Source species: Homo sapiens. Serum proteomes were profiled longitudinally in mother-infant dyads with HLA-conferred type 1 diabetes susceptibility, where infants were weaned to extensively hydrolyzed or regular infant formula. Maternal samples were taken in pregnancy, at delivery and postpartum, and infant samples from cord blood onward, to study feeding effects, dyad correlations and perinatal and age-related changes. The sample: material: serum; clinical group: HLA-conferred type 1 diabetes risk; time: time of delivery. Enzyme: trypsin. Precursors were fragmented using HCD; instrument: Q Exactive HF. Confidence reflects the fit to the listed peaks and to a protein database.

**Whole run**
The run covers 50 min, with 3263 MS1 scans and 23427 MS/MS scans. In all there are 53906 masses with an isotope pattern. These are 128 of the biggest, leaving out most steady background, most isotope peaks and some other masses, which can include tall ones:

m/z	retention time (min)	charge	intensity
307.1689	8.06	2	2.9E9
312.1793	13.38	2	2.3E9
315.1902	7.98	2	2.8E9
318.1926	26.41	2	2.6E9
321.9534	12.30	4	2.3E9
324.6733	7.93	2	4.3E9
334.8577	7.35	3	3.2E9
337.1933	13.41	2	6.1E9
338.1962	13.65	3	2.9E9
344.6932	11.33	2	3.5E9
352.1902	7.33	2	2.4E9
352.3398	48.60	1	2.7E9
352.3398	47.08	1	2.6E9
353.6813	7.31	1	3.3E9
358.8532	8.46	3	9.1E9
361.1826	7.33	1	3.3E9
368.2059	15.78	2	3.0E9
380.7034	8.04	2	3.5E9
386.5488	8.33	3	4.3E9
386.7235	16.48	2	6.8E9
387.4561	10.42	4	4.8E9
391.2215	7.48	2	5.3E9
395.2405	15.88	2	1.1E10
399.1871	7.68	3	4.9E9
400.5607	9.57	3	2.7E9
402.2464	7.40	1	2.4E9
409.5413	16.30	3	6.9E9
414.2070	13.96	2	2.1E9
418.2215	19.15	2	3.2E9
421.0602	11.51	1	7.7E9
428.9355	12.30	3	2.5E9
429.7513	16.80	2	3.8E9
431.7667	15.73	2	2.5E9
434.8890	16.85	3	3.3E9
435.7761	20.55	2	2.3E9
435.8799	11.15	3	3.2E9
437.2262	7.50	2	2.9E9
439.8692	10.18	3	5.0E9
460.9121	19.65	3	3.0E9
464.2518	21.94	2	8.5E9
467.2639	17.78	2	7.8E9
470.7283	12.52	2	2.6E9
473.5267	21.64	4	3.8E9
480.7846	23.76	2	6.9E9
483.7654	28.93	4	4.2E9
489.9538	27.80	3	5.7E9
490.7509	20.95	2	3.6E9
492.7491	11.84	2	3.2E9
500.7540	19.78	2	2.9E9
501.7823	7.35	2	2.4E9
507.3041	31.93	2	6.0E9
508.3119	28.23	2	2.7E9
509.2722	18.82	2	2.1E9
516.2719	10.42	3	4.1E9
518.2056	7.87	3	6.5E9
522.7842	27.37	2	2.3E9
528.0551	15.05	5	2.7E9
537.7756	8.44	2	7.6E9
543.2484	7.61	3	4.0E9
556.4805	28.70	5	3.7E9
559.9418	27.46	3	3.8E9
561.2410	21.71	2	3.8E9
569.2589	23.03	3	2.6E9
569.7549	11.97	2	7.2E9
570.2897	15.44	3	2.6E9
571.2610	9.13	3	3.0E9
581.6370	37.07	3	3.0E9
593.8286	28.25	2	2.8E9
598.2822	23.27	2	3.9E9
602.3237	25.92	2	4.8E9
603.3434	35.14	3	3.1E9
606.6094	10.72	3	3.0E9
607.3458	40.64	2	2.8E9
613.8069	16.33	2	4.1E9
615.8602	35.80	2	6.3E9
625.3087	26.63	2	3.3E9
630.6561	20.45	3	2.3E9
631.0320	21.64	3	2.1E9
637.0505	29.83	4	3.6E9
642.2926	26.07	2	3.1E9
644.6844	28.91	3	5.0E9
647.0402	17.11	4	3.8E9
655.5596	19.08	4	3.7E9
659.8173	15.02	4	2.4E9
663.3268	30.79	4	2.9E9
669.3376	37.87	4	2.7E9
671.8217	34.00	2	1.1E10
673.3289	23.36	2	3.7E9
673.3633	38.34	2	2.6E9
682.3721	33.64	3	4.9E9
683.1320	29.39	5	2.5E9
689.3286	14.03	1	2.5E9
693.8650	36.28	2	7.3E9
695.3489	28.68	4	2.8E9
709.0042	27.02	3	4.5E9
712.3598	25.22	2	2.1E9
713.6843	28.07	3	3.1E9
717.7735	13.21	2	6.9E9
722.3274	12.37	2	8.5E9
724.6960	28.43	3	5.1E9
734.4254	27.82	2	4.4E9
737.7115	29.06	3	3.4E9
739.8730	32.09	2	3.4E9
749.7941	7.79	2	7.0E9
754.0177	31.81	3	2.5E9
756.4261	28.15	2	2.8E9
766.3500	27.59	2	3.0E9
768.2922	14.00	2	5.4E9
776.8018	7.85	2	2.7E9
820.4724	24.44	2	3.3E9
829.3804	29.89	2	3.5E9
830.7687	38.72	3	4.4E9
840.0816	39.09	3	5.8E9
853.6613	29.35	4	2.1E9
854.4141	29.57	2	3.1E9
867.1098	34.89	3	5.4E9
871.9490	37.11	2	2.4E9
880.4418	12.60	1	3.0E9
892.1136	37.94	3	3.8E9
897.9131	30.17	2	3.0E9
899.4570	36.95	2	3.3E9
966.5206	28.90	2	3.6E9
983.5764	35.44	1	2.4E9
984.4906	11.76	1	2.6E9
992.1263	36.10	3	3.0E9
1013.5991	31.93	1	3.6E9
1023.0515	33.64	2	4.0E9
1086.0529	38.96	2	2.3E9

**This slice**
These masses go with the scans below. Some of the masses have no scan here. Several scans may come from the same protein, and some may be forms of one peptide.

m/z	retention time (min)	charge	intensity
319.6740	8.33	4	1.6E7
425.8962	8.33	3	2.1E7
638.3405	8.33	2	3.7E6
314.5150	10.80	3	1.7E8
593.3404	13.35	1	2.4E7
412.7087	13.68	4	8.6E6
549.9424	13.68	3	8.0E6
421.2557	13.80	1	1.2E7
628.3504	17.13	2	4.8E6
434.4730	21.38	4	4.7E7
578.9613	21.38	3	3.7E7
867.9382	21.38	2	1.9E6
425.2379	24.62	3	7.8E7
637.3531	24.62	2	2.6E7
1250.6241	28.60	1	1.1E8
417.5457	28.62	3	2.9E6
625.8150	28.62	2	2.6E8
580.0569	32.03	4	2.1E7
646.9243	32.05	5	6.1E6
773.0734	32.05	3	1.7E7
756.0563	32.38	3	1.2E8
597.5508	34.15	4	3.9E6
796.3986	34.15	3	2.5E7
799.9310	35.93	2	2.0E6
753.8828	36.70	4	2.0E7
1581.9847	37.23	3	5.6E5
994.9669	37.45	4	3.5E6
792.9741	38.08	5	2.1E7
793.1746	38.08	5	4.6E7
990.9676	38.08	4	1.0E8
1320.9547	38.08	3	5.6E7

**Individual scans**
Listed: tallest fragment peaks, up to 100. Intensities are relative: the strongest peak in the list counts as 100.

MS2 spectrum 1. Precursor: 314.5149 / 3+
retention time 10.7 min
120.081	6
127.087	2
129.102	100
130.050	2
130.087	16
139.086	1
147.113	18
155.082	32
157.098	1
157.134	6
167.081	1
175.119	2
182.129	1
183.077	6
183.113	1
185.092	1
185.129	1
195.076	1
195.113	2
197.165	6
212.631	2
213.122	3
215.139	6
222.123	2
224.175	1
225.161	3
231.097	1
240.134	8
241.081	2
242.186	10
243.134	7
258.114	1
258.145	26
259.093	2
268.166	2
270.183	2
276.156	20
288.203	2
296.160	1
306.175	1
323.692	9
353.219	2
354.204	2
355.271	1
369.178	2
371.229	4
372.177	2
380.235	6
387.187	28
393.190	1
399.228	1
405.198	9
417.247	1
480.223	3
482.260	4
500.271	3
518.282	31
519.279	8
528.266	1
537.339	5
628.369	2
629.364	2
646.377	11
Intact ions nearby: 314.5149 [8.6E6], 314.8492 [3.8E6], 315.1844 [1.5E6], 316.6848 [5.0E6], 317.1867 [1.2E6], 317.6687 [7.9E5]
Best match: (pyro)-EALKLEEK [0.75]
Explained peaks:
129.102,y1-H2O
130.087,y1-NH3
147.113,y1
155.082,a2
157.134,int(AL-CO)
183.077,b2
185.129,int(AL)
212.631,b4(2+)
215.139,int(LE-CO)
231.097,int(EE-CO)
241.081,int(EE-H2O)
242.186,int(LK)
243.134,int(LE)
258.145,y2-H2O
259.093,int(EE)
268.166,a3
276.156,y2
296.160,b3
323.692,y5(2+)
355.271,int(LKL)
371.229,y6-H2O(2+)
372.177,int(LEE)
380.235,y6(2+)
387.187,y3-H2O
405.198,y3
500.271,y4-H2O
518.282,y4
537.339,b5
628.369,y5-H2O
646.377,y5

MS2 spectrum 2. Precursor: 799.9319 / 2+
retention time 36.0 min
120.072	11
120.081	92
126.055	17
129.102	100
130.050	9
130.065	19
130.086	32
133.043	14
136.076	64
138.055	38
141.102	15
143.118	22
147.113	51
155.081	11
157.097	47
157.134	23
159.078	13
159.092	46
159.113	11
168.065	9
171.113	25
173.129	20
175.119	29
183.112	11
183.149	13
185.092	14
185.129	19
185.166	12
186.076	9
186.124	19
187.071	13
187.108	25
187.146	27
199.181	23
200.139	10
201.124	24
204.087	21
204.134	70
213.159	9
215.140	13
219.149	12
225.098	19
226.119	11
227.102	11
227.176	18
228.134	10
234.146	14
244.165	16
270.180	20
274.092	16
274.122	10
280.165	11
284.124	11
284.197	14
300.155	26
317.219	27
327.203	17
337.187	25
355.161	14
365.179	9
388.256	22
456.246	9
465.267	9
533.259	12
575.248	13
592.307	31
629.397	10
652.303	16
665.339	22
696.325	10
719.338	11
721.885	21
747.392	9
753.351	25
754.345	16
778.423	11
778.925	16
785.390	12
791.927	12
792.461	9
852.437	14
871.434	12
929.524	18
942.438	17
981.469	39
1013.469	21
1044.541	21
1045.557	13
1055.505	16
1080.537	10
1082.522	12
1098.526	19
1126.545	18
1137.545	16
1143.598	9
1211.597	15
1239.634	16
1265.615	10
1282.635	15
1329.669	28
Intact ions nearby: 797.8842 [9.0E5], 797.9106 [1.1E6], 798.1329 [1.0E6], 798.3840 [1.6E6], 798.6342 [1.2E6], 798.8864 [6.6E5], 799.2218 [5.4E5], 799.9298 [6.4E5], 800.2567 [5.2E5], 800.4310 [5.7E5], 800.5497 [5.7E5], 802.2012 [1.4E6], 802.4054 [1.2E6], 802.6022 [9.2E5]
Best match: (carb)-LLGEVDHYQLALGK [0.90]
Explained peaks:
129.102,a1
130.086,y1-NH3
136.076,imm(Y)
147.113,y1
157.097,b1
186.124,y2-H2O
187.108,y2-NH3
204.134,y2
270.180,b2
300.155,int(LGE)
317.219,y3
327.203,b3
388.256,y4
456.246,b4
465.267,y8(2+)
629.397,y6
665.339,y12(2+)
721.885,y13(2+)
792.461,y7
929.524,y8
1044.541,y9
1098.526,b9
1211.597,b10
1265.615,b11-NH3
1282.635,b11
1329.669,y12

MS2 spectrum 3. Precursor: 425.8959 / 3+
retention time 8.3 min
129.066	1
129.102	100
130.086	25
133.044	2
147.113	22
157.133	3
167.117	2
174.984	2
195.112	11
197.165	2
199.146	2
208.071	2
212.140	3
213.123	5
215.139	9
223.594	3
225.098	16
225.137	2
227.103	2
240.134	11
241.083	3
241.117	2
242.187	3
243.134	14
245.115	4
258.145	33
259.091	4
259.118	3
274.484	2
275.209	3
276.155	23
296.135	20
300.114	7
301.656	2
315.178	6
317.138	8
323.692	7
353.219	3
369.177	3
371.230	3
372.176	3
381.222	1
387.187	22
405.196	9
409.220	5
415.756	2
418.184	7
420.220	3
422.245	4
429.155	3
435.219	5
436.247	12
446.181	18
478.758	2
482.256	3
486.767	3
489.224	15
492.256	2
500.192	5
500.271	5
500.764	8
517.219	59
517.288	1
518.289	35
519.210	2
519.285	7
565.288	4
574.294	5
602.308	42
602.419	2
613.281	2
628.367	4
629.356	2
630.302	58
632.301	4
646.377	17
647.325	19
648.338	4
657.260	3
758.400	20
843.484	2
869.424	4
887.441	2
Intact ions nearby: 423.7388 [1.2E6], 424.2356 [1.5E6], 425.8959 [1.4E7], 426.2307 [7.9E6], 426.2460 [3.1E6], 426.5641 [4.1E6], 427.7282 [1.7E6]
Best match: C(cam)REALKLEEK [0.99]
Explained peaks:
129.102,y1-H2O
130.086,y1-NH3
133.044,a1
147.113,y1
215.139,int(LE-CO)
223.594,b3(2+)
241.083,int(EE-H2O)
242.187,int(LK)
243.134,int(LE)
258.145,y2-H2O
259.091,int(EE)
276.155,y2
300.114,b2-NH3
315.178,y5-NH3(2+)
317.138,b2
323.692,y5(2+)
371.230,y6-H2O(2+)
372.176,int(LEE)
387.187,y3-H2O
405.196,y3
415.756,y7(2+)
418.184,a3
420.220,precursor-NH3(3+)
429.155,b3-NH3
436.247,b7(2+)
446.181,b3
489.224,a4
492.256,b8-NH3(2+)
500.192,b4-NH3
500.271,y4-H2O
500.764,b8(2+)
517.219,b4
565.288,b9(2+)
602.308,a5
613.281,b5-NH3
628.367,y5-H2O
629.356,y5-NH3
630.302,b5
646.377,y5
758.400,b6

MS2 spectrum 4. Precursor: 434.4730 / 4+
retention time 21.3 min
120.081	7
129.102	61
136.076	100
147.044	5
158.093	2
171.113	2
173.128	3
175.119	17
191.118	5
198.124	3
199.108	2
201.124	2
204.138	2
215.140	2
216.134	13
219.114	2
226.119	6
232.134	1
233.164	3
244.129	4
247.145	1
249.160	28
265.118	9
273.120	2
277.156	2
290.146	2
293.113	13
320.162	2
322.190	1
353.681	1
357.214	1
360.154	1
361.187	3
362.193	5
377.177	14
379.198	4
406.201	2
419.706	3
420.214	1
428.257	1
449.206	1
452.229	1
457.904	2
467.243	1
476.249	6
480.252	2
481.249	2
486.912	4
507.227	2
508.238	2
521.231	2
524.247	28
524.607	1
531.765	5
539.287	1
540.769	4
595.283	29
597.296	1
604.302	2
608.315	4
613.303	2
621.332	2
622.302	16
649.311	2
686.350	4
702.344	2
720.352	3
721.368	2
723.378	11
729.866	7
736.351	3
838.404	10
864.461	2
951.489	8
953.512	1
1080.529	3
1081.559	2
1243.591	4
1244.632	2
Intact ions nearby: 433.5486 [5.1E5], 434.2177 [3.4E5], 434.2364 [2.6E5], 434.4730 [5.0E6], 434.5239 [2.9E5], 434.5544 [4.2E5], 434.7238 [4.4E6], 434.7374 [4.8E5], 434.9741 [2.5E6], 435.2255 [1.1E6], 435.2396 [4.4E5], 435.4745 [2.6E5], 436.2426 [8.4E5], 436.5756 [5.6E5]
Best match: YISKYELDKAFSDR [0.99]
Explained peaks:
120.081,imm(F)
136.076,imm(Y)
158.093,y1-NH3
173.128,int(IS-CO)
175.119,y1
191.118,int(AF-CO)
198.124,int(SK-H2O)
201.124,int(IS)
216.134,int(SK)
219.114,int(AF)
244.129,int(DK)
249.160,a2
265.118,int(YE-CO)
273.120,y2-NH3
277.156,b2
290.146,y2
293.113,int(YE)
353.681,y6-NH3(2+)
357.214,int(LDK)
360.154,y3-NH3
361.187,int(SKY-H2O)
362.193,y6(2+)
377.177,y3
379.198,int(SKY)
419.706,y7(2+)
457.904,y11(3+)
467.243,y8-H2O(2+)
476.249,y8(2+)
486.912,y12(3+)
508.238,int(SKYE)
524.247,y4
524.607,y13(3+)
531.765,y9-H2O(2+)
540.769,y9(2+)
595.283,y5
622.302,y10(2+)
686.350,y11(2+)
723.378,y6
729.866,y12(2+)
838.404,y7
951.489,y8
1080.529,y9
1243.591,y10

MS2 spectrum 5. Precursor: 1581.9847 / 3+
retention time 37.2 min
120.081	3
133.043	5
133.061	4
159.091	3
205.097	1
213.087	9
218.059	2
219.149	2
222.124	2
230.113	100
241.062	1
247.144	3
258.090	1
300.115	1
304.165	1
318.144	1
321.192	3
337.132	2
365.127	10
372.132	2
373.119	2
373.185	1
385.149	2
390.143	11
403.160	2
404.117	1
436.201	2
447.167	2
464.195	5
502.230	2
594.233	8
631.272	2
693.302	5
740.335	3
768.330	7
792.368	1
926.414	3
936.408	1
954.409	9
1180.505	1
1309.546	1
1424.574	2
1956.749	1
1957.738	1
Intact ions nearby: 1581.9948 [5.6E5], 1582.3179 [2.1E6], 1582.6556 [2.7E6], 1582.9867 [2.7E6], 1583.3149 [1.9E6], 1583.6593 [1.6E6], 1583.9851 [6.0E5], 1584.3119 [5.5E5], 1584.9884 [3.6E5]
Best match: DTWVEHWPEEDEC(cam)QDEENQKQC(cam)QDLGAFTESMVVFGC(cam)PN [0.90]
Explained peaks:
120.081,imm(F)
133.043,imm(C(cam))
133.061,y1
159.091,imm(W)
205.097,int(FG)
213.087,y2-NH3
218.059,int(GC(cam))
219.149,int(VF-CO)
230.113,y2
247.144,int(VF)
258.090,int(C(cam)P)
304.165,int(VFG)
365.127,int(FGC(cam))
372.132,y3-H2O
373.119,y3-NH3
385.149,b3-H2O
390.143,y3
403.160,b3
447.167,y4
464.195,int(VFGC(cam))
502.230,b4
594.233,y5
631.272,b5
693.302,y6
740.335,a6
768.330,b6
792.368,y7
926.414,a7
954.409,b7
1180.505,b9
1309.546,b10
1424.574,b11
1956.749,b15
1957.738,b15 isotope

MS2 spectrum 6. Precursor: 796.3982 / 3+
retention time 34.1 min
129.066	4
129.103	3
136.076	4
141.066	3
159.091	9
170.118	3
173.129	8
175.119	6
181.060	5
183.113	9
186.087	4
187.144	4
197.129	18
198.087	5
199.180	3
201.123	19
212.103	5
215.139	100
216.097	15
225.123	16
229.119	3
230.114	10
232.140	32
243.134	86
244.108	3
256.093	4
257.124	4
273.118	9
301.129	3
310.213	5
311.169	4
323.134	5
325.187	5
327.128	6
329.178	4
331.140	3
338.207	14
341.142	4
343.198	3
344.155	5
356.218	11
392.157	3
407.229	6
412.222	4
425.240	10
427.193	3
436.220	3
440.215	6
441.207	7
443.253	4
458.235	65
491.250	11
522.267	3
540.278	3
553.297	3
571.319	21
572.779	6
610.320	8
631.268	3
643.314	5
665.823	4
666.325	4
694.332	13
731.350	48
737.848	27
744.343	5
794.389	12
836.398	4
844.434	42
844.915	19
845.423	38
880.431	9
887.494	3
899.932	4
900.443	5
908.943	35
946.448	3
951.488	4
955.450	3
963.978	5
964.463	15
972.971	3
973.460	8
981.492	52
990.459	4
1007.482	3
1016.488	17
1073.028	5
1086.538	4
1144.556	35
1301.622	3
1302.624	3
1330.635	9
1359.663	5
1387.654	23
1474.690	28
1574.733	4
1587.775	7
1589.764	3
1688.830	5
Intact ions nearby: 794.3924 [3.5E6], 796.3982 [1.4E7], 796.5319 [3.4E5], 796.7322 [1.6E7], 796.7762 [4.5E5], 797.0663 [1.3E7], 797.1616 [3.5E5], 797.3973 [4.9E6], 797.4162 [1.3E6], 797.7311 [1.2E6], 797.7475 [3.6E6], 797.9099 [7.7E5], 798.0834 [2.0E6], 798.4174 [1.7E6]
Best match: ELLSQGATLSGWYHLC(cam)LPEGR [0.99]
Explained peaks:
129.066,int(GA)
136.076,imm(Y)
159.091,imm(W)
173.129,int(LS-CO)
175.119,y1
183.113,int(LS-H2O)
186.087,int(QG)
198.087,int(SQ-H2O)
201.123,int(LS)
212.103,int(GAT-H2O)
215.139,a2
216.097,int(SQ)
225.123,b2-H2O
230.114,int(GAT)
232.140,y2
243.134,b2
244.108,int(GW)
257.124,int(QGA)
273.118,int(SQG)
301.129,int(YH)
331.140,int(SGW)
338.207,b3-H2O
343.198,int(GATL)
344.155,y3-NH3
356.218,b3
425.240,b4-H2O
441.207,y4-NH3
443.253,b4
458.235,y4
491.250,y8(2+)
553.297,b5-H2O
572.779,y9(2+)
610.320,b6-H2O
665.823,y10(2+)
666.325,y10(2+) isotope
694.332,y11(2+)
731.350,y6
737.848,y12(2+)
794.389,y13(2+)
836.398,y14-NH3(2+)
844.434,y7
844.915,y14(2+)
845.423,y14(2+) isotope
880.431,y15(2+)
899.932,b16-H2O(2+)
908.943,b16(2+)
964.463,y8-NH3
972.971,y17(2+)
981.492,y8
1007.482,y18-H2O(2+)
1016.488,y18(2+)
1073.028,y19(2+)
1144.556,y9
1330.635,y10
1387.654,y11
1474.690,y12
1587.775,y13
1688.830,y14

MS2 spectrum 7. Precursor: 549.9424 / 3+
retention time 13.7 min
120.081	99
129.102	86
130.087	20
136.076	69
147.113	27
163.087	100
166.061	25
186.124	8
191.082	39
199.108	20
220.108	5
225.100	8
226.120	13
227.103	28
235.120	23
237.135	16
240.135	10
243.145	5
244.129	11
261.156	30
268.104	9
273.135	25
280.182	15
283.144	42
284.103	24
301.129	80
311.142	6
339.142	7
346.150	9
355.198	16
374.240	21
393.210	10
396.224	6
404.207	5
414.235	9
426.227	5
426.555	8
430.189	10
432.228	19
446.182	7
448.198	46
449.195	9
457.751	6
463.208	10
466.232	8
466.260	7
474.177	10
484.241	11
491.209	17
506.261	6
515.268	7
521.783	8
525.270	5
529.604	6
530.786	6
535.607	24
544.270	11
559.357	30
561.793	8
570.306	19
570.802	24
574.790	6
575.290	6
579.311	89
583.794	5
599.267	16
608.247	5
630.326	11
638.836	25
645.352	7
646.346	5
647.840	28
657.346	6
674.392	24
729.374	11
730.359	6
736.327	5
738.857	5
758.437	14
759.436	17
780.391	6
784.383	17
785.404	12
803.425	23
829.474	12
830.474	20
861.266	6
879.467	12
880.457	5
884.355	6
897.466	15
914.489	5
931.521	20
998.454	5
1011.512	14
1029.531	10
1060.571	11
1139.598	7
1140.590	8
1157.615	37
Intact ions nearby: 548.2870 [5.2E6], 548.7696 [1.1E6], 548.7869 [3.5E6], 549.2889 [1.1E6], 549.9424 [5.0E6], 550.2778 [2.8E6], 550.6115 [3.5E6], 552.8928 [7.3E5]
Best match: (carb)-FYHPEKEDGKLNK [0.90]
Explained peaks:
120.081,imm(F)
129.102,y1-H2O
130.087,y1-NH3
136.076,imm(Y)
147.113,y1
163.087,a1
186.124,int(GK)
191.082,b1
199.108,int(PE-CO)
227.103,int(PE)
235.120,int(HP)
243.145,y2-H2O
244.129,y2-NH3
261.156,y2
273.135,int(YH-CO)
280.182,y5(2+)
301.129,int(YH)
355.198,int(PEK)
374.240,y3
393.210,y7-H2O(2+)
414.235,int(DGKL)
432.228,y11(3+)
457.751,y8-NH3(2+)
463.208,a3
466.260,y8(2+)
484.241,int(PEKE)
491.209,b3
521.783,y9-H2O(2+)
530.786,y9(2+)
544.270,precursor-NH3(3+)
559.357,y5
570.306,y10-H2O(2+)
570.802,y10-NH3(2+)
579.311,y10(2+)
599.267,int(PEKED)
638.836,y11-H2O(2+)
647.840,y11(2+)
729.374,y12(2+)
803.425,y7
914.489,y8-NH3
931.521,y8
1060.571,y9
1139.598,y10-H2O
1140.590,y10-NH3
1157.615,y10

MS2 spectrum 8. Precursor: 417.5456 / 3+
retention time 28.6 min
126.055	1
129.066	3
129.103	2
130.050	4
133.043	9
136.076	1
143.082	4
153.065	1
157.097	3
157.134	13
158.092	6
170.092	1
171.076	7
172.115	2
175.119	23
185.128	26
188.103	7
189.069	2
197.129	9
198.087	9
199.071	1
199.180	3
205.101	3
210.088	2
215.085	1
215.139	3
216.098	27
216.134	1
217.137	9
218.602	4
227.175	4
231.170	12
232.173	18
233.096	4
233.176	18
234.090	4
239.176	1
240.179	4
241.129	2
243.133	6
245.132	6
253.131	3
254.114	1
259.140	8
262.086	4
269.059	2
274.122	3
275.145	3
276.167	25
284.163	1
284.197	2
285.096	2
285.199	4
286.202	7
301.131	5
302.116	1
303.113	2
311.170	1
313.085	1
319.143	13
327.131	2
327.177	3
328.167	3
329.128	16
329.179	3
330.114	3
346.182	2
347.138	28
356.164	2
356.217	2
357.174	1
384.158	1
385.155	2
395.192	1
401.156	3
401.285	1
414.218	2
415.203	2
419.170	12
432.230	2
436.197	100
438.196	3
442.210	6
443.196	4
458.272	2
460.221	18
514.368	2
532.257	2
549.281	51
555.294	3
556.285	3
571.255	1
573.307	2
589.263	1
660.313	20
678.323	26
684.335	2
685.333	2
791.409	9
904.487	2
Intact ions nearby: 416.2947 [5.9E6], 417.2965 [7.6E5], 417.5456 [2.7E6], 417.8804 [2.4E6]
Best match: NTMILEIC(cam)TR [0.99]
Explained peaks:
133.043,imm(C(cam))
158.092,y1-NH3
175.119,y1
188.103,a2
198.087,b2-H2O
199.071,b2-NH3
199.180,int(IL-CO)
205.101,int(TM-CO)
210.088,y3-NH3(2+)
215.085,int(TM-H2O)
215.139,int(LE-CO)
216.098,b2
217.137,int(MI-CO)
218.602,y3(2+)
227.175,int(IL)
233.096,int(TM)
234.090,int(C(cam)T-CO)
243.133,int(LE)
245.132,int(MI)
259.140,y2-NH3
262.086,int(C(cam)T)
274.122,int(IC(cam))
275.145,y4(2+)
276.167,y2
319.143,a3
328.167,int(TMI-H2O)
329.128,b3-H2O
330.114,b3-NH3
346.182,int(TMI)
347.138,b3
356.217,int(ILE)
419.170,y3-NH3
432.230,a4
436.197,y3
442.210,b4-H2O
443.196,b4-NH3
460.221,b4
532.257,y4-NH3
549.281,y4
555.294,b5-H2O
556.285,b5-NH3
573.307,b5
660.313,y5-H2O
678.323,y5
684.335,b6-H2O
791.409,y6
904.487,y7

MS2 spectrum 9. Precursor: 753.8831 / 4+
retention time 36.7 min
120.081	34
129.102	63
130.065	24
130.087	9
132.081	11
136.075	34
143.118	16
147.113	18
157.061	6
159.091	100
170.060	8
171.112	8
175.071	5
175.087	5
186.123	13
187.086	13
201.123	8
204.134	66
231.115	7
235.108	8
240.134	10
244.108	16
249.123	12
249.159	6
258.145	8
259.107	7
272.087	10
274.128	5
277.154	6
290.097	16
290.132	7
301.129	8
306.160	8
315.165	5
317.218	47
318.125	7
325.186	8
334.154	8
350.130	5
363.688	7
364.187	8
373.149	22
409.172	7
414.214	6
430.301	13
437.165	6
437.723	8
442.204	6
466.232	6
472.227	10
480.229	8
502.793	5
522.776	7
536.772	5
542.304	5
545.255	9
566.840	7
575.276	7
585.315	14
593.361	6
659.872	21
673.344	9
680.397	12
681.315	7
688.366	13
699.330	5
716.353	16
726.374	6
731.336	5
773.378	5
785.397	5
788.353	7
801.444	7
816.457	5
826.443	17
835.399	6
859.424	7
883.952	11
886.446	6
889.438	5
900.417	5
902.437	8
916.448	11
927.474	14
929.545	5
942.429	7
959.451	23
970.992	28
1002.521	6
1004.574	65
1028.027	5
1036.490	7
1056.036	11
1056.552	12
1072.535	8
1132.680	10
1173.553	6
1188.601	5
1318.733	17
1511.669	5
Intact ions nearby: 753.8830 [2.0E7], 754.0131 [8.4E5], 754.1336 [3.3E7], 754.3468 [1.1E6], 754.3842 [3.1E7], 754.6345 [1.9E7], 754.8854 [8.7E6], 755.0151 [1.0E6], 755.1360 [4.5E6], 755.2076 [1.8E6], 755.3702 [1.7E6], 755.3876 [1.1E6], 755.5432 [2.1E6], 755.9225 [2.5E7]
Best match: K(carb)HYLMWGLSSDFWGEKPNLSYIIGK [0.45] / (carb)-KHYLMWGLSSDFWGEKPNLSYIIGK [0.40]
Same sequence; the site is what is uncertain.
Explained peaks (best match):
120.081,imm(F)
129.102,y1-H2O
130.087,y1-NH3
136.075,imm(Y)
143.118,int(GL-CO)
147.113,y1
157.061,int(SS-H2O)
159.091,imm(W)
171.112,int(GL)
175.071,int(SS)
186.123,y2-H2O
201.123,int(LS)
204.134,y2
240.134,int(EK-H2O)
244.108,int(WG)
249.159,int(YL-CO)
258.145,int(EK)
272.087,int(SSD-H2O)
277.154,int(YL)
290.097,int(SSD)
290.132,int(MW-CO)
301.129,int(HY)
306.160,int(FW-CO)
315.165,int(GEK)
317.218,y3
318.125,int(MW)
325.186,int(PNL)
334.154,int(FW)
364.187,int(LSY)
373.149,int(WGE)
414.214,int(HYL)
430.301,y4
437.165,int(SSDF)
472.227,b3
480.229,b7(2+)
502.793,y9(2+)
536.772,b8(2+)
545.255,int(HYLM)
566.840,y10(2+)
585.315,b4
593.361,y5
659.872,y12(2+)
680.397,y6
681.315,b11(2+)
688.366,int(PNLSYI)
699.330,b5-NH3
716.353,b5
826.443,y14(2+)
883.952,y15(2+)
902.437,b6
927.474,y16(2+)
942.429,b7-NH3
959.451,b7
970.992,y17(2+)
1004.574,y9
1056.036,y19(2+)
1072.535,b8
1132.680,y10
1318.733,y12

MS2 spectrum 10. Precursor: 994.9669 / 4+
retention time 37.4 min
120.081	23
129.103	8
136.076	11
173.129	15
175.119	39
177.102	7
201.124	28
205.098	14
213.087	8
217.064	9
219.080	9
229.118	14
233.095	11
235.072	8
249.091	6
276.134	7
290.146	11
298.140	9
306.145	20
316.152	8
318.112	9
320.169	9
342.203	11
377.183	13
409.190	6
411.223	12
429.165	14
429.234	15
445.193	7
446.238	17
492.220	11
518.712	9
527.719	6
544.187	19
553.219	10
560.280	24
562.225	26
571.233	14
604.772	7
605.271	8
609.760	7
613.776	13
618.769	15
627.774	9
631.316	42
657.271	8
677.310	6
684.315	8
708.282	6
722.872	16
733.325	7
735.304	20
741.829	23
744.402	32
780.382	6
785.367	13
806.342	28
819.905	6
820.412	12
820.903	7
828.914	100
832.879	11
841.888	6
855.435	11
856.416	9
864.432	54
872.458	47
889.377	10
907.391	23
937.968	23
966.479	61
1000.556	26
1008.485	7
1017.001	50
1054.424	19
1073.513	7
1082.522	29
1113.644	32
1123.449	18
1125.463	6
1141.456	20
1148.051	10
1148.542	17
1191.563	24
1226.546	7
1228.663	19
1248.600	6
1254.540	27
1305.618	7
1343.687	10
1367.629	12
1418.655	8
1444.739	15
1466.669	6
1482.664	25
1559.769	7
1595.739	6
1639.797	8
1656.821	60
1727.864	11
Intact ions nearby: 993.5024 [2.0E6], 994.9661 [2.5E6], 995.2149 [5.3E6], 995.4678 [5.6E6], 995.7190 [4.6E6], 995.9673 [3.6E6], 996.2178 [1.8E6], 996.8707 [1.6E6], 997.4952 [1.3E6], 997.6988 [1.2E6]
Best match: YRGDQDATM(ox)SILDISMMTGFAPDTDDLKQLANGVDR [0.99]
Explained peaks:
120.081,imm(F)
136.076,imm(Y)
173.129,int(SI-CO)
175.119,y1
177.102,int(GF-CO)
201.124,int(SI)
205.098,int(GF)
213.087,int(PD)
217.064,int(M(ox)S-H2O)
219.080,int(SM)
229.118,int(LD)
233.095,int(MT)
235.072,int(M(ox)S)
249.091,int(TM(ox))
276.134,int(GFA)
290.146,y2
298.140,int(DIS-H2O)
306.145,int(TGF)
316.152,int(DIS)
320.169,b2
342.203,int(ILD)
377.183,int(TGFA)
429.165,int(PDTD)
429.234,int(SILD)
445.193,b8-H2O(2+)
446.238,y4
492.220,b4
518.712,b9-H2O(2+)
527.719,b9(2+)
544.187,int(PDTDD)
560.280,y5
562.225,b10-H2O(2+)
571.233,b10(2+)
618.769,b11-H2O(2+)
627.774,b11(2+)
631.316,y6
657.271,int(PDTDDL)
684.315,b12(2+)
722.872,y13(2+)
733.325,b13-NH3(2+)
735.304,b6
741.829,b13(2+)
744.402,y7
780.382,y14(2+)
806.342,b7
819.905,y15-H2O(2+)
828.914,y15(2+)
832.879,b15-H2O(2+)
841.888,b15(2+)
855.435,y8-NH3
864.432,y16(2+)
872.458,y8
889.377,b8-H2O
907.391,b8
937.968,y17(2+)
966.479,y18(2+)
1000.556,y9
1008.485,y19-NH3(2+)
1017.001,y19(2+)
1054.424,b9
1073.513,y20-H2O(2+)
1082.522,y20(2+)
1113.644,y10
1123.449,b10-H2O
1141.456,b10
1148.051,y21(2+)
1191.563,y22(2+)
1226.546,a11
1228.663,y11
1254.540,b11
1305.618,y24(2+)
1343.687,y12
1367.629,b12
1418.655,b13-CH4SO
1444.739,y13
1482.664,b13
1559.769,y14
1595.739,b14
1639.797,y15-NH3
1656.821,y15
1727.864,y16

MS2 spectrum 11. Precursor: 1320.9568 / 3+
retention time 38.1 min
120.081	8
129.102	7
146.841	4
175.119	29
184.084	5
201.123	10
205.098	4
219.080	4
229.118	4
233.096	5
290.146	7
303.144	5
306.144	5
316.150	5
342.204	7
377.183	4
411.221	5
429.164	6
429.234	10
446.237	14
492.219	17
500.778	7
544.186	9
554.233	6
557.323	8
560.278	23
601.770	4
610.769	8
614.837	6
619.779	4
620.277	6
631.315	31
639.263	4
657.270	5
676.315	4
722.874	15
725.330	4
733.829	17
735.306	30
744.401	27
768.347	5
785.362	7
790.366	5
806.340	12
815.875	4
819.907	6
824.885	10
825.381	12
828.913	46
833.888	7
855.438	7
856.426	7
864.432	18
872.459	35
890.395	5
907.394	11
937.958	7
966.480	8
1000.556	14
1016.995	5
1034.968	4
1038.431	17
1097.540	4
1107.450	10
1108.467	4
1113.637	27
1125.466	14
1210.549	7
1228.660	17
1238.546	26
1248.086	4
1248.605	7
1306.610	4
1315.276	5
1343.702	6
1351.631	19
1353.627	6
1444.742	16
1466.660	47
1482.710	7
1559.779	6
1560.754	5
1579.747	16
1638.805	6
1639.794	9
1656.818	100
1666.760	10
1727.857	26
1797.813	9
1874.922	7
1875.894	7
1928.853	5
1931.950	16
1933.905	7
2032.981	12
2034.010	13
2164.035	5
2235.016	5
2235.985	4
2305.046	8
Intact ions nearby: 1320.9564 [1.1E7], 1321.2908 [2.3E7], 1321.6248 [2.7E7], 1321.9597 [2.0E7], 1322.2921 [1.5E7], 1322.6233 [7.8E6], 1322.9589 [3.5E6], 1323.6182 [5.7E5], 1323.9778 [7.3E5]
Compared with scan 10, this peptide measures about 15.99 Da lighter. The peaks in common include scan 10's y14, y15, y15(2+), y16, y16(2+), y17(2+), y18(2+) and y19(2+). Shifted by that mass, divided by the ion's charge: that scan's b9 to 1038.431, b10 to 1125.466, b11 to 1238.546, b11(2+) to 619.779, b12 to 1351.631.
Best match: YRGDQDATMSILDISMMTGFAPDTDDLKQLANGVDR [0.99]
Explained peaks:
120.081,imm(F)
175.119,y1
201.123,int(SI)
205.098,int(GF)
219.080,int(MS)
229.118,int(LD)
233.096,int(TM)
290.146,y2
303.144,b2-NH3
306.144,int(TGF)
316.150,int(DIS)
342.204,int(ILD)
377.183,int(TGFA)
429.164,int(PDTD)
429.234,int(SILD)
446.237,y4
492.219,b4
500.778,y9(2+)
544.186,int(PDTDD)
554.233,b10-H2O(2+)
557.323,y10(2+)
560.278,y5
610.769,b11-H2O(2+)
614.837,y11(2+)
619.779,b11(2+)
620.277,b5
631.315,y6
657.270,int(PDTDDL)
676.315,b12(2+)
722.874,y13(2+)
725.330,b13-NH3(2+)
733.829,b13(2+)
735.306,b6
744.401,y7
790.366,b14(2+)
806.340,b7
819.907,y15-H2O(2+)
824.885,b15-H2O(2+)
825.381,b15-NH3(2+)
828.913,y15(2+)
833.888,b15(2+)
855.438,y8-NH3
864.432,y16(2+)
872.459,y8
890.395,b16-H2O(2+)
907.394,b8
937.958,y17(2+)
966.480,y18(2+)
1000.556,y9
1016.995,y19(2+)
1034.968,b19-H2O(2+)
1038.431,b9
1107.450,b10-H2O
1113.637,y10
1125.466,b10
1210.549,a11
1228.660,y11
1238.546,b11
1248.086,y23(2+)
1315.276,precursor-NH3(3+)
1343.702,y12
1351.631,b12
1353.627,y25-NH3(2+)
1444.742,y13
1466.660,b13
1559.779,y14
1579.747,b14
1638.805,y15-H2O
1639.794,y15-NH3
1656.818,y15
1666.760,b15
1727.857,y16
1797.813,b16
1874.922,y17
1928.853,b17
1931.950,y18
2032.981,y19
2164.035,y20
2305.046,b21

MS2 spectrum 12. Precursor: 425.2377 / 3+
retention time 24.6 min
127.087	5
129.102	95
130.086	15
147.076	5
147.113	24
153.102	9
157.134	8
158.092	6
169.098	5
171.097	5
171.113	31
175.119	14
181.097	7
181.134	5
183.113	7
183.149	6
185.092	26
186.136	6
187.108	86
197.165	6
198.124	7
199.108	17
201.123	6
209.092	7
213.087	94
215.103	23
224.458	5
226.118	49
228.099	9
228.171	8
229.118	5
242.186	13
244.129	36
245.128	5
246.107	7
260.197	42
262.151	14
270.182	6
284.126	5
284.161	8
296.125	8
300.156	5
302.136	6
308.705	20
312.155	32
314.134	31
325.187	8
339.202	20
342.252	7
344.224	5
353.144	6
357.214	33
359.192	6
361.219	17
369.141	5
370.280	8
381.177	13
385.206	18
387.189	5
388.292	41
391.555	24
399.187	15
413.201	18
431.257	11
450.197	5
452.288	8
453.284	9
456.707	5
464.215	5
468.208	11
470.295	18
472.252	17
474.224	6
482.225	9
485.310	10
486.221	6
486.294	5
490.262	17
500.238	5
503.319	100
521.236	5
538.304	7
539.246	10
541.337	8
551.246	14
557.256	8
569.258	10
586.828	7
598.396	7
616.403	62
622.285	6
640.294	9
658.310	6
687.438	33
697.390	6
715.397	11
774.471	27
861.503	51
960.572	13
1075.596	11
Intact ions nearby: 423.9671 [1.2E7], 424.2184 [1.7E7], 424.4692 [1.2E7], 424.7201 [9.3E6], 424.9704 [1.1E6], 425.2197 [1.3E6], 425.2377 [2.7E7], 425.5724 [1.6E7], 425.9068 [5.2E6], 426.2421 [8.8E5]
Best match: TPDVSSALDKLK [0.99]
Explained peaks:
129.102,y1-H2O
130.086,y1-NH3
147.113,y1
171.113,a2
181.097,b2-H2O
186.136,y3-NH3(2+)
199.108,b2
228.099,int(SSA-H2O)
242.186,y2-H2O
246.107,int(SSA)
260.197,y2
284.126,int(DVS-H2O)
296.125,b3-H2O
300.156,int(ALD)
302.136,int(DVS)
308.705,y5(2+)
312.155,int(PDV)
314.134,b3
344.224,y6(2+)
357.214,int(LDK)
359.192,int(SSAL)
370.280,y3-H2O
385.206,a4
387.189,int(SALD)
388.292,y3
391.555,y11(3+)
399.187,int(PDVS)
413.201,b4
431.257,y8(2+)
470.295,int(LDKL)
482.225,b5-H2O
485.310,y4-H2O
486.221,int(PDVSS)
486.294,y4-NH3
500.238,b5
503.319,y4
538.304,y10(2+)
557.256,int(PDVSSA)
569.258,b6-H2O
586.828,y11(2+)
598.396,y5-H2O
616.403,y5
640.294,b7-H2O
658.310,b7
687.438,y6
774.471,y7
861.503,y8
960.572,y9
1075.596,y10

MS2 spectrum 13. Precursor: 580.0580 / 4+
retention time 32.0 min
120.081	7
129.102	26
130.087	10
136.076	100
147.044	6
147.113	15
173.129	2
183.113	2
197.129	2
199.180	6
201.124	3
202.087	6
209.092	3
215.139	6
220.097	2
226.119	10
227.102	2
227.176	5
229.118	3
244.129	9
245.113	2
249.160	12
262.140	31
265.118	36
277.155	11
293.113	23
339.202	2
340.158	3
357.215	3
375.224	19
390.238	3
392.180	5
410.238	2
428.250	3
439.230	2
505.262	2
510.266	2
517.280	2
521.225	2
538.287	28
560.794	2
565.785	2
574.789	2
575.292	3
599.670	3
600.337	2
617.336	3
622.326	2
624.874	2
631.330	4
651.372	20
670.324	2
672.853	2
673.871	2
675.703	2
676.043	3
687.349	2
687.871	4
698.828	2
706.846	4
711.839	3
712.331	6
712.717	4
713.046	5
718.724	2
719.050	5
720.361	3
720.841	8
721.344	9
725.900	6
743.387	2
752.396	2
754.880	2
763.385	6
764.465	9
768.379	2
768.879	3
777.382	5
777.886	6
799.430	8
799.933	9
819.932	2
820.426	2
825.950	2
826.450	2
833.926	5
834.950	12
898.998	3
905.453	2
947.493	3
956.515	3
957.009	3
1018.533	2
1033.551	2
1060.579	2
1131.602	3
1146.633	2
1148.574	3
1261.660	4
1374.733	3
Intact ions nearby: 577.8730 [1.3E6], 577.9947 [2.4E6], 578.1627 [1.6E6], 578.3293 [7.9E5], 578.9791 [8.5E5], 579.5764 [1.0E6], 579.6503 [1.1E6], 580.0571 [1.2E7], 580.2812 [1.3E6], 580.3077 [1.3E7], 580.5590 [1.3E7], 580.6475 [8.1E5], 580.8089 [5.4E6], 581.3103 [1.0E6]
Best match: YELDKAFSDRNTLIIYLDK [0.99]
Explained peaks:
120.081,imm(F)
129.102,y1-H2O
130.087,y1-NH3
136.076,imm(Y)
147.113,y1
197.129,int(TL-H2O)
199.180,int(LI-CO)
201.124,int(LD-CO)
215.139,int(TL)
227.176,int(LI)
229.118,int(LD)
244.129,y2-H2O
245.113,y2-NH3
249.160,int(IY-CO)
262.140,y2
265.118,a2
277.155,int(IY)
293.113,b2
357.215,y3-H2O
375.224,y3
390.238,int(IIY)
392.180,int(YLD)
428.250,int(LDKA)
505.262,int(IYLD)
521.225,b4
538.287,y4
599.670,y15(3+)
624.874,y10(2+)
651.372,y5
670.324,b11(2+)
673.871,y11-NH3(2+)
675.703,y17(3+)
676.043,y17(3+) isotope
711.839,b12-H2O(2+)
712.331,b12-NH3(2+)
718.724,y18(3+)
720.361,b6
720.841,b12(2+)
721.344,b12(2+) isotope
725.900,y12(2+)
764.465,y6
768.379,b13-H2O(2+)
768.879,b13-NH3(2+)
777.382,b13(2+)
777.886,b13(2+) isotope
799.430,y13(2+)
799.933,y13(2+) isotope
825.950,y14-H2O(2+)
826.450,y14-H2O(2+) isotope
833.926,b14(2+)
834.950,y14(2+)
898.998,y15(2+)
956.515,y16(2+)
957.009,y16(2+) isotope

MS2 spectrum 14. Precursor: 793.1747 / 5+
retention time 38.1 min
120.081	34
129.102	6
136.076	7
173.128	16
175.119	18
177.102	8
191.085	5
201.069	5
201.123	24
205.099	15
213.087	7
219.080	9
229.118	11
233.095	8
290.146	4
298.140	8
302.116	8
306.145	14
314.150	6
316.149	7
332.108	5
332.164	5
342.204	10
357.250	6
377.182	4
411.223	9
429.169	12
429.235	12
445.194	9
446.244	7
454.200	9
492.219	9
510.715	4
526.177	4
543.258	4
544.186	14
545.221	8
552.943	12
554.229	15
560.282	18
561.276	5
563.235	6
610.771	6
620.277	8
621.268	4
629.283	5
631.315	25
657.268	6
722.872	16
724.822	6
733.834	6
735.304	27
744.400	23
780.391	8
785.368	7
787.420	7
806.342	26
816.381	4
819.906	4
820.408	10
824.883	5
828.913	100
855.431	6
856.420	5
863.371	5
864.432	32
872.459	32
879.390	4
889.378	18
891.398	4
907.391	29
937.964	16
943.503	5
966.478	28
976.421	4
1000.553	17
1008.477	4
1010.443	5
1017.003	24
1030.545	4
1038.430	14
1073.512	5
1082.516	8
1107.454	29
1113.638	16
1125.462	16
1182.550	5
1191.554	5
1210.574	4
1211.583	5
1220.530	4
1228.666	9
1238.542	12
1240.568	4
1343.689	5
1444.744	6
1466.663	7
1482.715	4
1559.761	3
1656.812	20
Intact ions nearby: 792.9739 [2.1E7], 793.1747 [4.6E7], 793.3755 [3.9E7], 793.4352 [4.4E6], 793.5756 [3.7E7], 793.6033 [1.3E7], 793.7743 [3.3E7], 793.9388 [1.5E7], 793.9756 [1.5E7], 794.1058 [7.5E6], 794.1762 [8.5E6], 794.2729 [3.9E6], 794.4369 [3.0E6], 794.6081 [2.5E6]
Best match: YRGDQDATMSILDISMMTGFAPDTDDLKQLANGVDR picked at isotope +1 [0.99]
Explained peaks:
120.081,imm(F)
136.076,imm(Y)
173.128,int(SI-CO)
175.119,y1
177.102,int(GF-CO)
191.085,int(MS-CO)
201.069,int(MS-H2O)
201.123,int(SI)
205.099,int(GF)
213.087,int(PD)
219.080,int(MS)
229.118,int(LD)
233.095,int(TM)
290.146,y2
298.140,int(DIS-H2O)
306.145,int(TGF)
316.149,int(DIS)
332.108,int(DTD)
332.164,int(MSI)
342.204,int(ILD)
377.182,int(TGFA)
429.235,int(SILD)
445.194,b8-H2O(2+)
454.200,b8(2+)
492.219,b4
510.715,b9-H2O(2+)
544.186,int(PDTDD)
552.943,y15(3+)
554.229,b10-H2O(2+)
560.282,y5
563.235,b10(2+)
610.771,b11-H2O(2+)
620.277,b5
631.315,y6
657.268,int(PDTDDL)
722.872,y13(2+)
724.822,b13-H2O(2+)
733.834,b13(2+)
735.304,b6
744.400,y7
780.391,y14(2+)
806.342,b7
819.906,y15-H2O(2+)
820.408,y15-NH3(2+)
824.883,b15-H2O(2+)
828.913,y15(2+)
855.431,y8-NH3
864.432,y16(2+)
872.459,y8
879.390,a8
889.378,b8-H2O
907.391,b8
937.964,y17(2+)
966.478,y18(2+)
1000.553,y9
1008.477,y19-NH3(2+)
1010.443,a9
1017.003,y19(2+)
1038.430,b9
1073.512,y20-H2O(2+)
1082.516,y20(2+)
1107.454,b10-H2O
1113.638,y10
1125.462,b10
1182.550,y22-H2O(2+)
1191.554,y22(2+)
1220.530,b11-H2O
1228.666,y11
1238.542,b11
1343.689,y12
1444.744,y13
1466.663,b13
1559.761,y14
1656.812,y15

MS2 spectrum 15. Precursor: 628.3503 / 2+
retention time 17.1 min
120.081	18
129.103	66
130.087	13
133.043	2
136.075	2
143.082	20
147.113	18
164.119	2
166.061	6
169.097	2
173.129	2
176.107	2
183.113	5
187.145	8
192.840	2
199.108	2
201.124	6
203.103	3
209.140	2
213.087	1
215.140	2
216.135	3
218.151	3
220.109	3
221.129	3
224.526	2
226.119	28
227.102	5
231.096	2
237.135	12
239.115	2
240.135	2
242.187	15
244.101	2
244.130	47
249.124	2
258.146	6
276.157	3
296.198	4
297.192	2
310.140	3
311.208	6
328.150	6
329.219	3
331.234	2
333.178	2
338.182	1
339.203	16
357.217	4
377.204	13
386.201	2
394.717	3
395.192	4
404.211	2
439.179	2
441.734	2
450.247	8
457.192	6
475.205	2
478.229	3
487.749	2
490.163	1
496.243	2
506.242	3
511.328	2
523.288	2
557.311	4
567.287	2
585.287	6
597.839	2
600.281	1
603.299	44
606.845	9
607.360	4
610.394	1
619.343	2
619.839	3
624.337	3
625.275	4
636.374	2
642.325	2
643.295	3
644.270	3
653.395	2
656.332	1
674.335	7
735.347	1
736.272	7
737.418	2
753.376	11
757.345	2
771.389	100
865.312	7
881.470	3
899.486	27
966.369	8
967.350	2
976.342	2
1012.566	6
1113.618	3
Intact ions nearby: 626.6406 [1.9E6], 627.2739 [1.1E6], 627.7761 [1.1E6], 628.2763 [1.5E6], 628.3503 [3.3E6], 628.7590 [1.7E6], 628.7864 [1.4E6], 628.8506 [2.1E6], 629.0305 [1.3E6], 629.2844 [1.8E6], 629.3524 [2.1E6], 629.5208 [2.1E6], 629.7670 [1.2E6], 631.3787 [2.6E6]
Best match: (carb)-VTIKPAPETEK [0.90]
Explained peaks:
129.103,y1-H2O
130.087,y1-NH3
143.082,b1
147.113,y1
169.097,int(PA)
187.145,int(TI-CO)
199.108,int(PE-CO)
203.103,int(ET-CO)
213.087,int(ET-H2O)
215.140,int(TI)
216.135,a2
226.119,b2-H2O
227.102,int(PE)
231.096,int(ET)
242.187,int(IK)
244.130,b2
258.146,y2-H2O
276.157,y2
297.192,int(KPA)
310.140,int(PET-H2O)
328.150,int(PET)
329.219,a3
339.203,b3-H2O
357.217,b3
377.204,y3
386.201,y7(2+)
395.192,int(PAPE)
441.734,y8-NH3(2+)
450.247,y8(2+)
457.192,int(PETE)
496.243,int(PAPET)
506.242,y4
557.311,y10(2+)
585.287,y5-H2O
603.299,y5
619.343,precursor-H2O(2+)
619.839,precursor-NH3(2+)
636.374,b6-NH3
653.395,b6
656.332,y6-H2O
674.335,y6
753.376,y7-H2O
771.389,y7
881.470,y8-H2O
899.486,y8
1012.566,y9
1113.618,y10

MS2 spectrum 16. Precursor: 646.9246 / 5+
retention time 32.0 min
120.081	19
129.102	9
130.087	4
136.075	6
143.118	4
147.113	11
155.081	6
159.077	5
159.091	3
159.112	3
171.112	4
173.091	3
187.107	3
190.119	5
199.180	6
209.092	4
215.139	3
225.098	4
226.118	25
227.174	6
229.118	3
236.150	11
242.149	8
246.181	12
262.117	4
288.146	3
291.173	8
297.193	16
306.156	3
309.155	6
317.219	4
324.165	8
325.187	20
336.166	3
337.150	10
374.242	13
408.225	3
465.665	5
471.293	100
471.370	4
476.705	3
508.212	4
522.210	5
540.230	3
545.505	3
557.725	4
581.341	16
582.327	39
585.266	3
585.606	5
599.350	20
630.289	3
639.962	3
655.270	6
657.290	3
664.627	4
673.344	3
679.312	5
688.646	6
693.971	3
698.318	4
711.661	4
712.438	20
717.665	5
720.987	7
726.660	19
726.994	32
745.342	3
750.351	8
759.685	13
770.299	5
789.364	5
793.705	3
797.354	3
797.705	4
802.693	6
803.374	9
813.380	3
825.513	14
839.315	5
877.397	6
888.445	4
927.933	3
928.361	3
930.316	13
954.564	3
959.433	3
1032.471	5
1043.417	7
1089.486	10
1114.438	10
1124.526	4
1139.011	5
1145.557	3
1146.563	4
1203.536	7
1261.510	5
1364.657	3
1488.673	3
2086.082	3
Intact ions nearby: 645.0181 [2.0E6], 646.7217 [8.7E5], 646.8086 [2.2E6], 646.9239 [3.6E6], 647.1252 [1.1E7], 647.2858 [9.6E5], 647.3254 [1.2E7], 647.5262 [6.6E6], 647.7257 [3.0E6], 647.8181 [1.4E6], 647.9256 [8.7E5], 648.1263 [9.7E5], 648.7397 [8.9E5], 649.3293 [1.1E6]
Best match: VSHSEDDC(cam)LAFKVHQYFNVELIQPGAVK [0.99]
Explained peaks:
120.081,imm(F)
129.102,y1-H2O
130.087,y1-NH3
136.075,imm(Y)
143.118,int(AV-CO)
147.113,y1
155.081,int(PG)
159.112,y3(2+)
171.112,int(AV)
187.107,b2
199.180,int(LI-CO)
225.098,int(SH)
226.118,int(QP)
227.174,int(LI)
229.118,int(VE)
236.150,y5(2+)
242.149,int(IQ)
246.181,y2
262.117,int(FN)
306.156,b3-H2O
317.219,y3
324.165,b3
325.187,int(PGAV)
374.242,y4
465.665,b8(2+)
471.293,y5
522.210,b9(2+)
557.725,b10(2+)
582.327,y6-NH3
585.266,b15(3+)
585.606,b15(3+) isotope
599.350,y6
655.270,b6
688.646,b17(3+)
712.438,y7
726.660,b18(3+)
726.994,b18(3+) isotope
759.685,b19(3+)
770.299,b7
802.693,b20(3+)
813.380,b14(2+)
825.513,y8
877.397,b15(2+)
930.316,b8
954.564,y9
1032.471,b17(2+)
1043.417,b9
1089.486,b18(2+)
1114.438,b10
1139.011,b19(2+)
1203.536,b20(2+)
1261.510,b11
1488.673,b13

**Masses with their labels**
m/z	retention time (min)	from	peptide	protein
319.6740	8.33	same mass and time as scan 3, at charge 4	C(cam)REALKLEEK	C3
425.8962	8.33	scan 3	C(cam)REALKLEEK	C3
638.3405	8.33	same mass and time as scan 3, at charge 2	C(cam)REALKLEEK	C3
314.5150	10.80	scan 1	(pyro)-EALKLEEK (uncertain)	C3, if the peptide is right
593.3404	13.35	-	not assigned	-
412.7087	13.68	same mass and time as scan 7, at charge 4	(carb)-FYHPEKEDGKLNK	C3
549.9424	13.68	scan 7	(carb)-FYHPEKEDGKLNK	C3
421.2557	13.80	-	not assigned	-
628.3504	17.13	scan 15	(carb)-VTIKPAPETEK	C3
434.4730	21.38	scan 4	YISKYELDKAFSDR	C3
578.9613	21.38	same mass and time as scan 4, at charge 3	YISKYELDKAFSDR	C3
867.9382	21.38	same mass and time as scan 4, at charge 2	YISKYELDKAFSDR	C3
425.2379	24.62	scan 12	TPDVSSALDKLK	APOC1
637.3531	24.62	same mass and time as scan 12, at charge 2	TPDVSSALDKLK	APOC1
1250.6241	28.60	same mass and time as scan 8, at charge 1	NTMILEIC(cam)TR	C3
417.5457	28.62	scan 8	NTMILEIC(cam)TR	C3
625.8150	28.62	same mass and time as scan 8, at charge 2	NTMILEIC(cam)TR	C3
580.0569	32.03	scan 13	YELDKAFSDRNTLIIYLDK	C3
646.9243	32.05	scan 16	VSHSEDDC(cam)LAFKVHQYFNVELIQPGAVK	C3
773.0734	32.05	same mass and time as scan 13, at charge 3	YELDKAFSDRNTLIIYLDK	C3
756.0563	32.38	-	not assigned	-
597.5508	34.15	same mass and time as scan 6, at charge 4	ELLSQGATLSGWYHLC(cam)LPEGR	FCN3
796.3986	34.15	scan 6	ELLSQGATLSGWYHLC(cam)LPEGR	FCN3
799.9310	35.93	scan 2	(carb)-LLGEVDHYQLALGK	FCN3
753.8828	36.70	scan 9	K(carb)HYLMWGLSSDFWGEKPNLSYIIGK (site uncertain)	C3
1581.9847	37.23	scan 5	DTWVEHWPEEDEC(cam)QDEENQKQC(cam)QDLGAFTESMVVFGC(cam)PN	C3
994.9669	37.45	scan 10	YRGDQDATM(ox)SILDISMMTGFAPDTDDLKQLANGVDR	C3
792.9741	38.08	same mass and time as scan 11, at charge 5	YRGDQDATMSILDISMMTGFAPDTDDLKQLANGVDR	C3
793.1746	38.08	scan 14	YRGDQDATMSILDISMMTGFAPDTDDLKQLANGVDR picked at isotope +1	C3
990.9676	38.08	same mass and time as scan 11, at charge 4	YRGDQDATMSILDISMMTGFAPDTDDLKQLANGVDR	C3
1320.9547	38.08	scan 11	YRGDQDATMSILDISMMTGFAPDTDDLKQLANGVDR	C3

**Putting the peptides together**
- Scans 2 and 6: 2 peptides of Ficolin-3 (FCN3, O75636). These scans cover residues 95-115 and 200-213 of its 299 residues.
- Scans 3, 4, 5, 7, 8, 9, 10, 11, 13, 14, 15 and 16: 10 peptides of Complement C3 (C3, P01024). These scans cover residues 1365-1375, 1382-1478, 1492-1504 and 1590-1663 of its 1663 residues. Scan 1 may belong here too.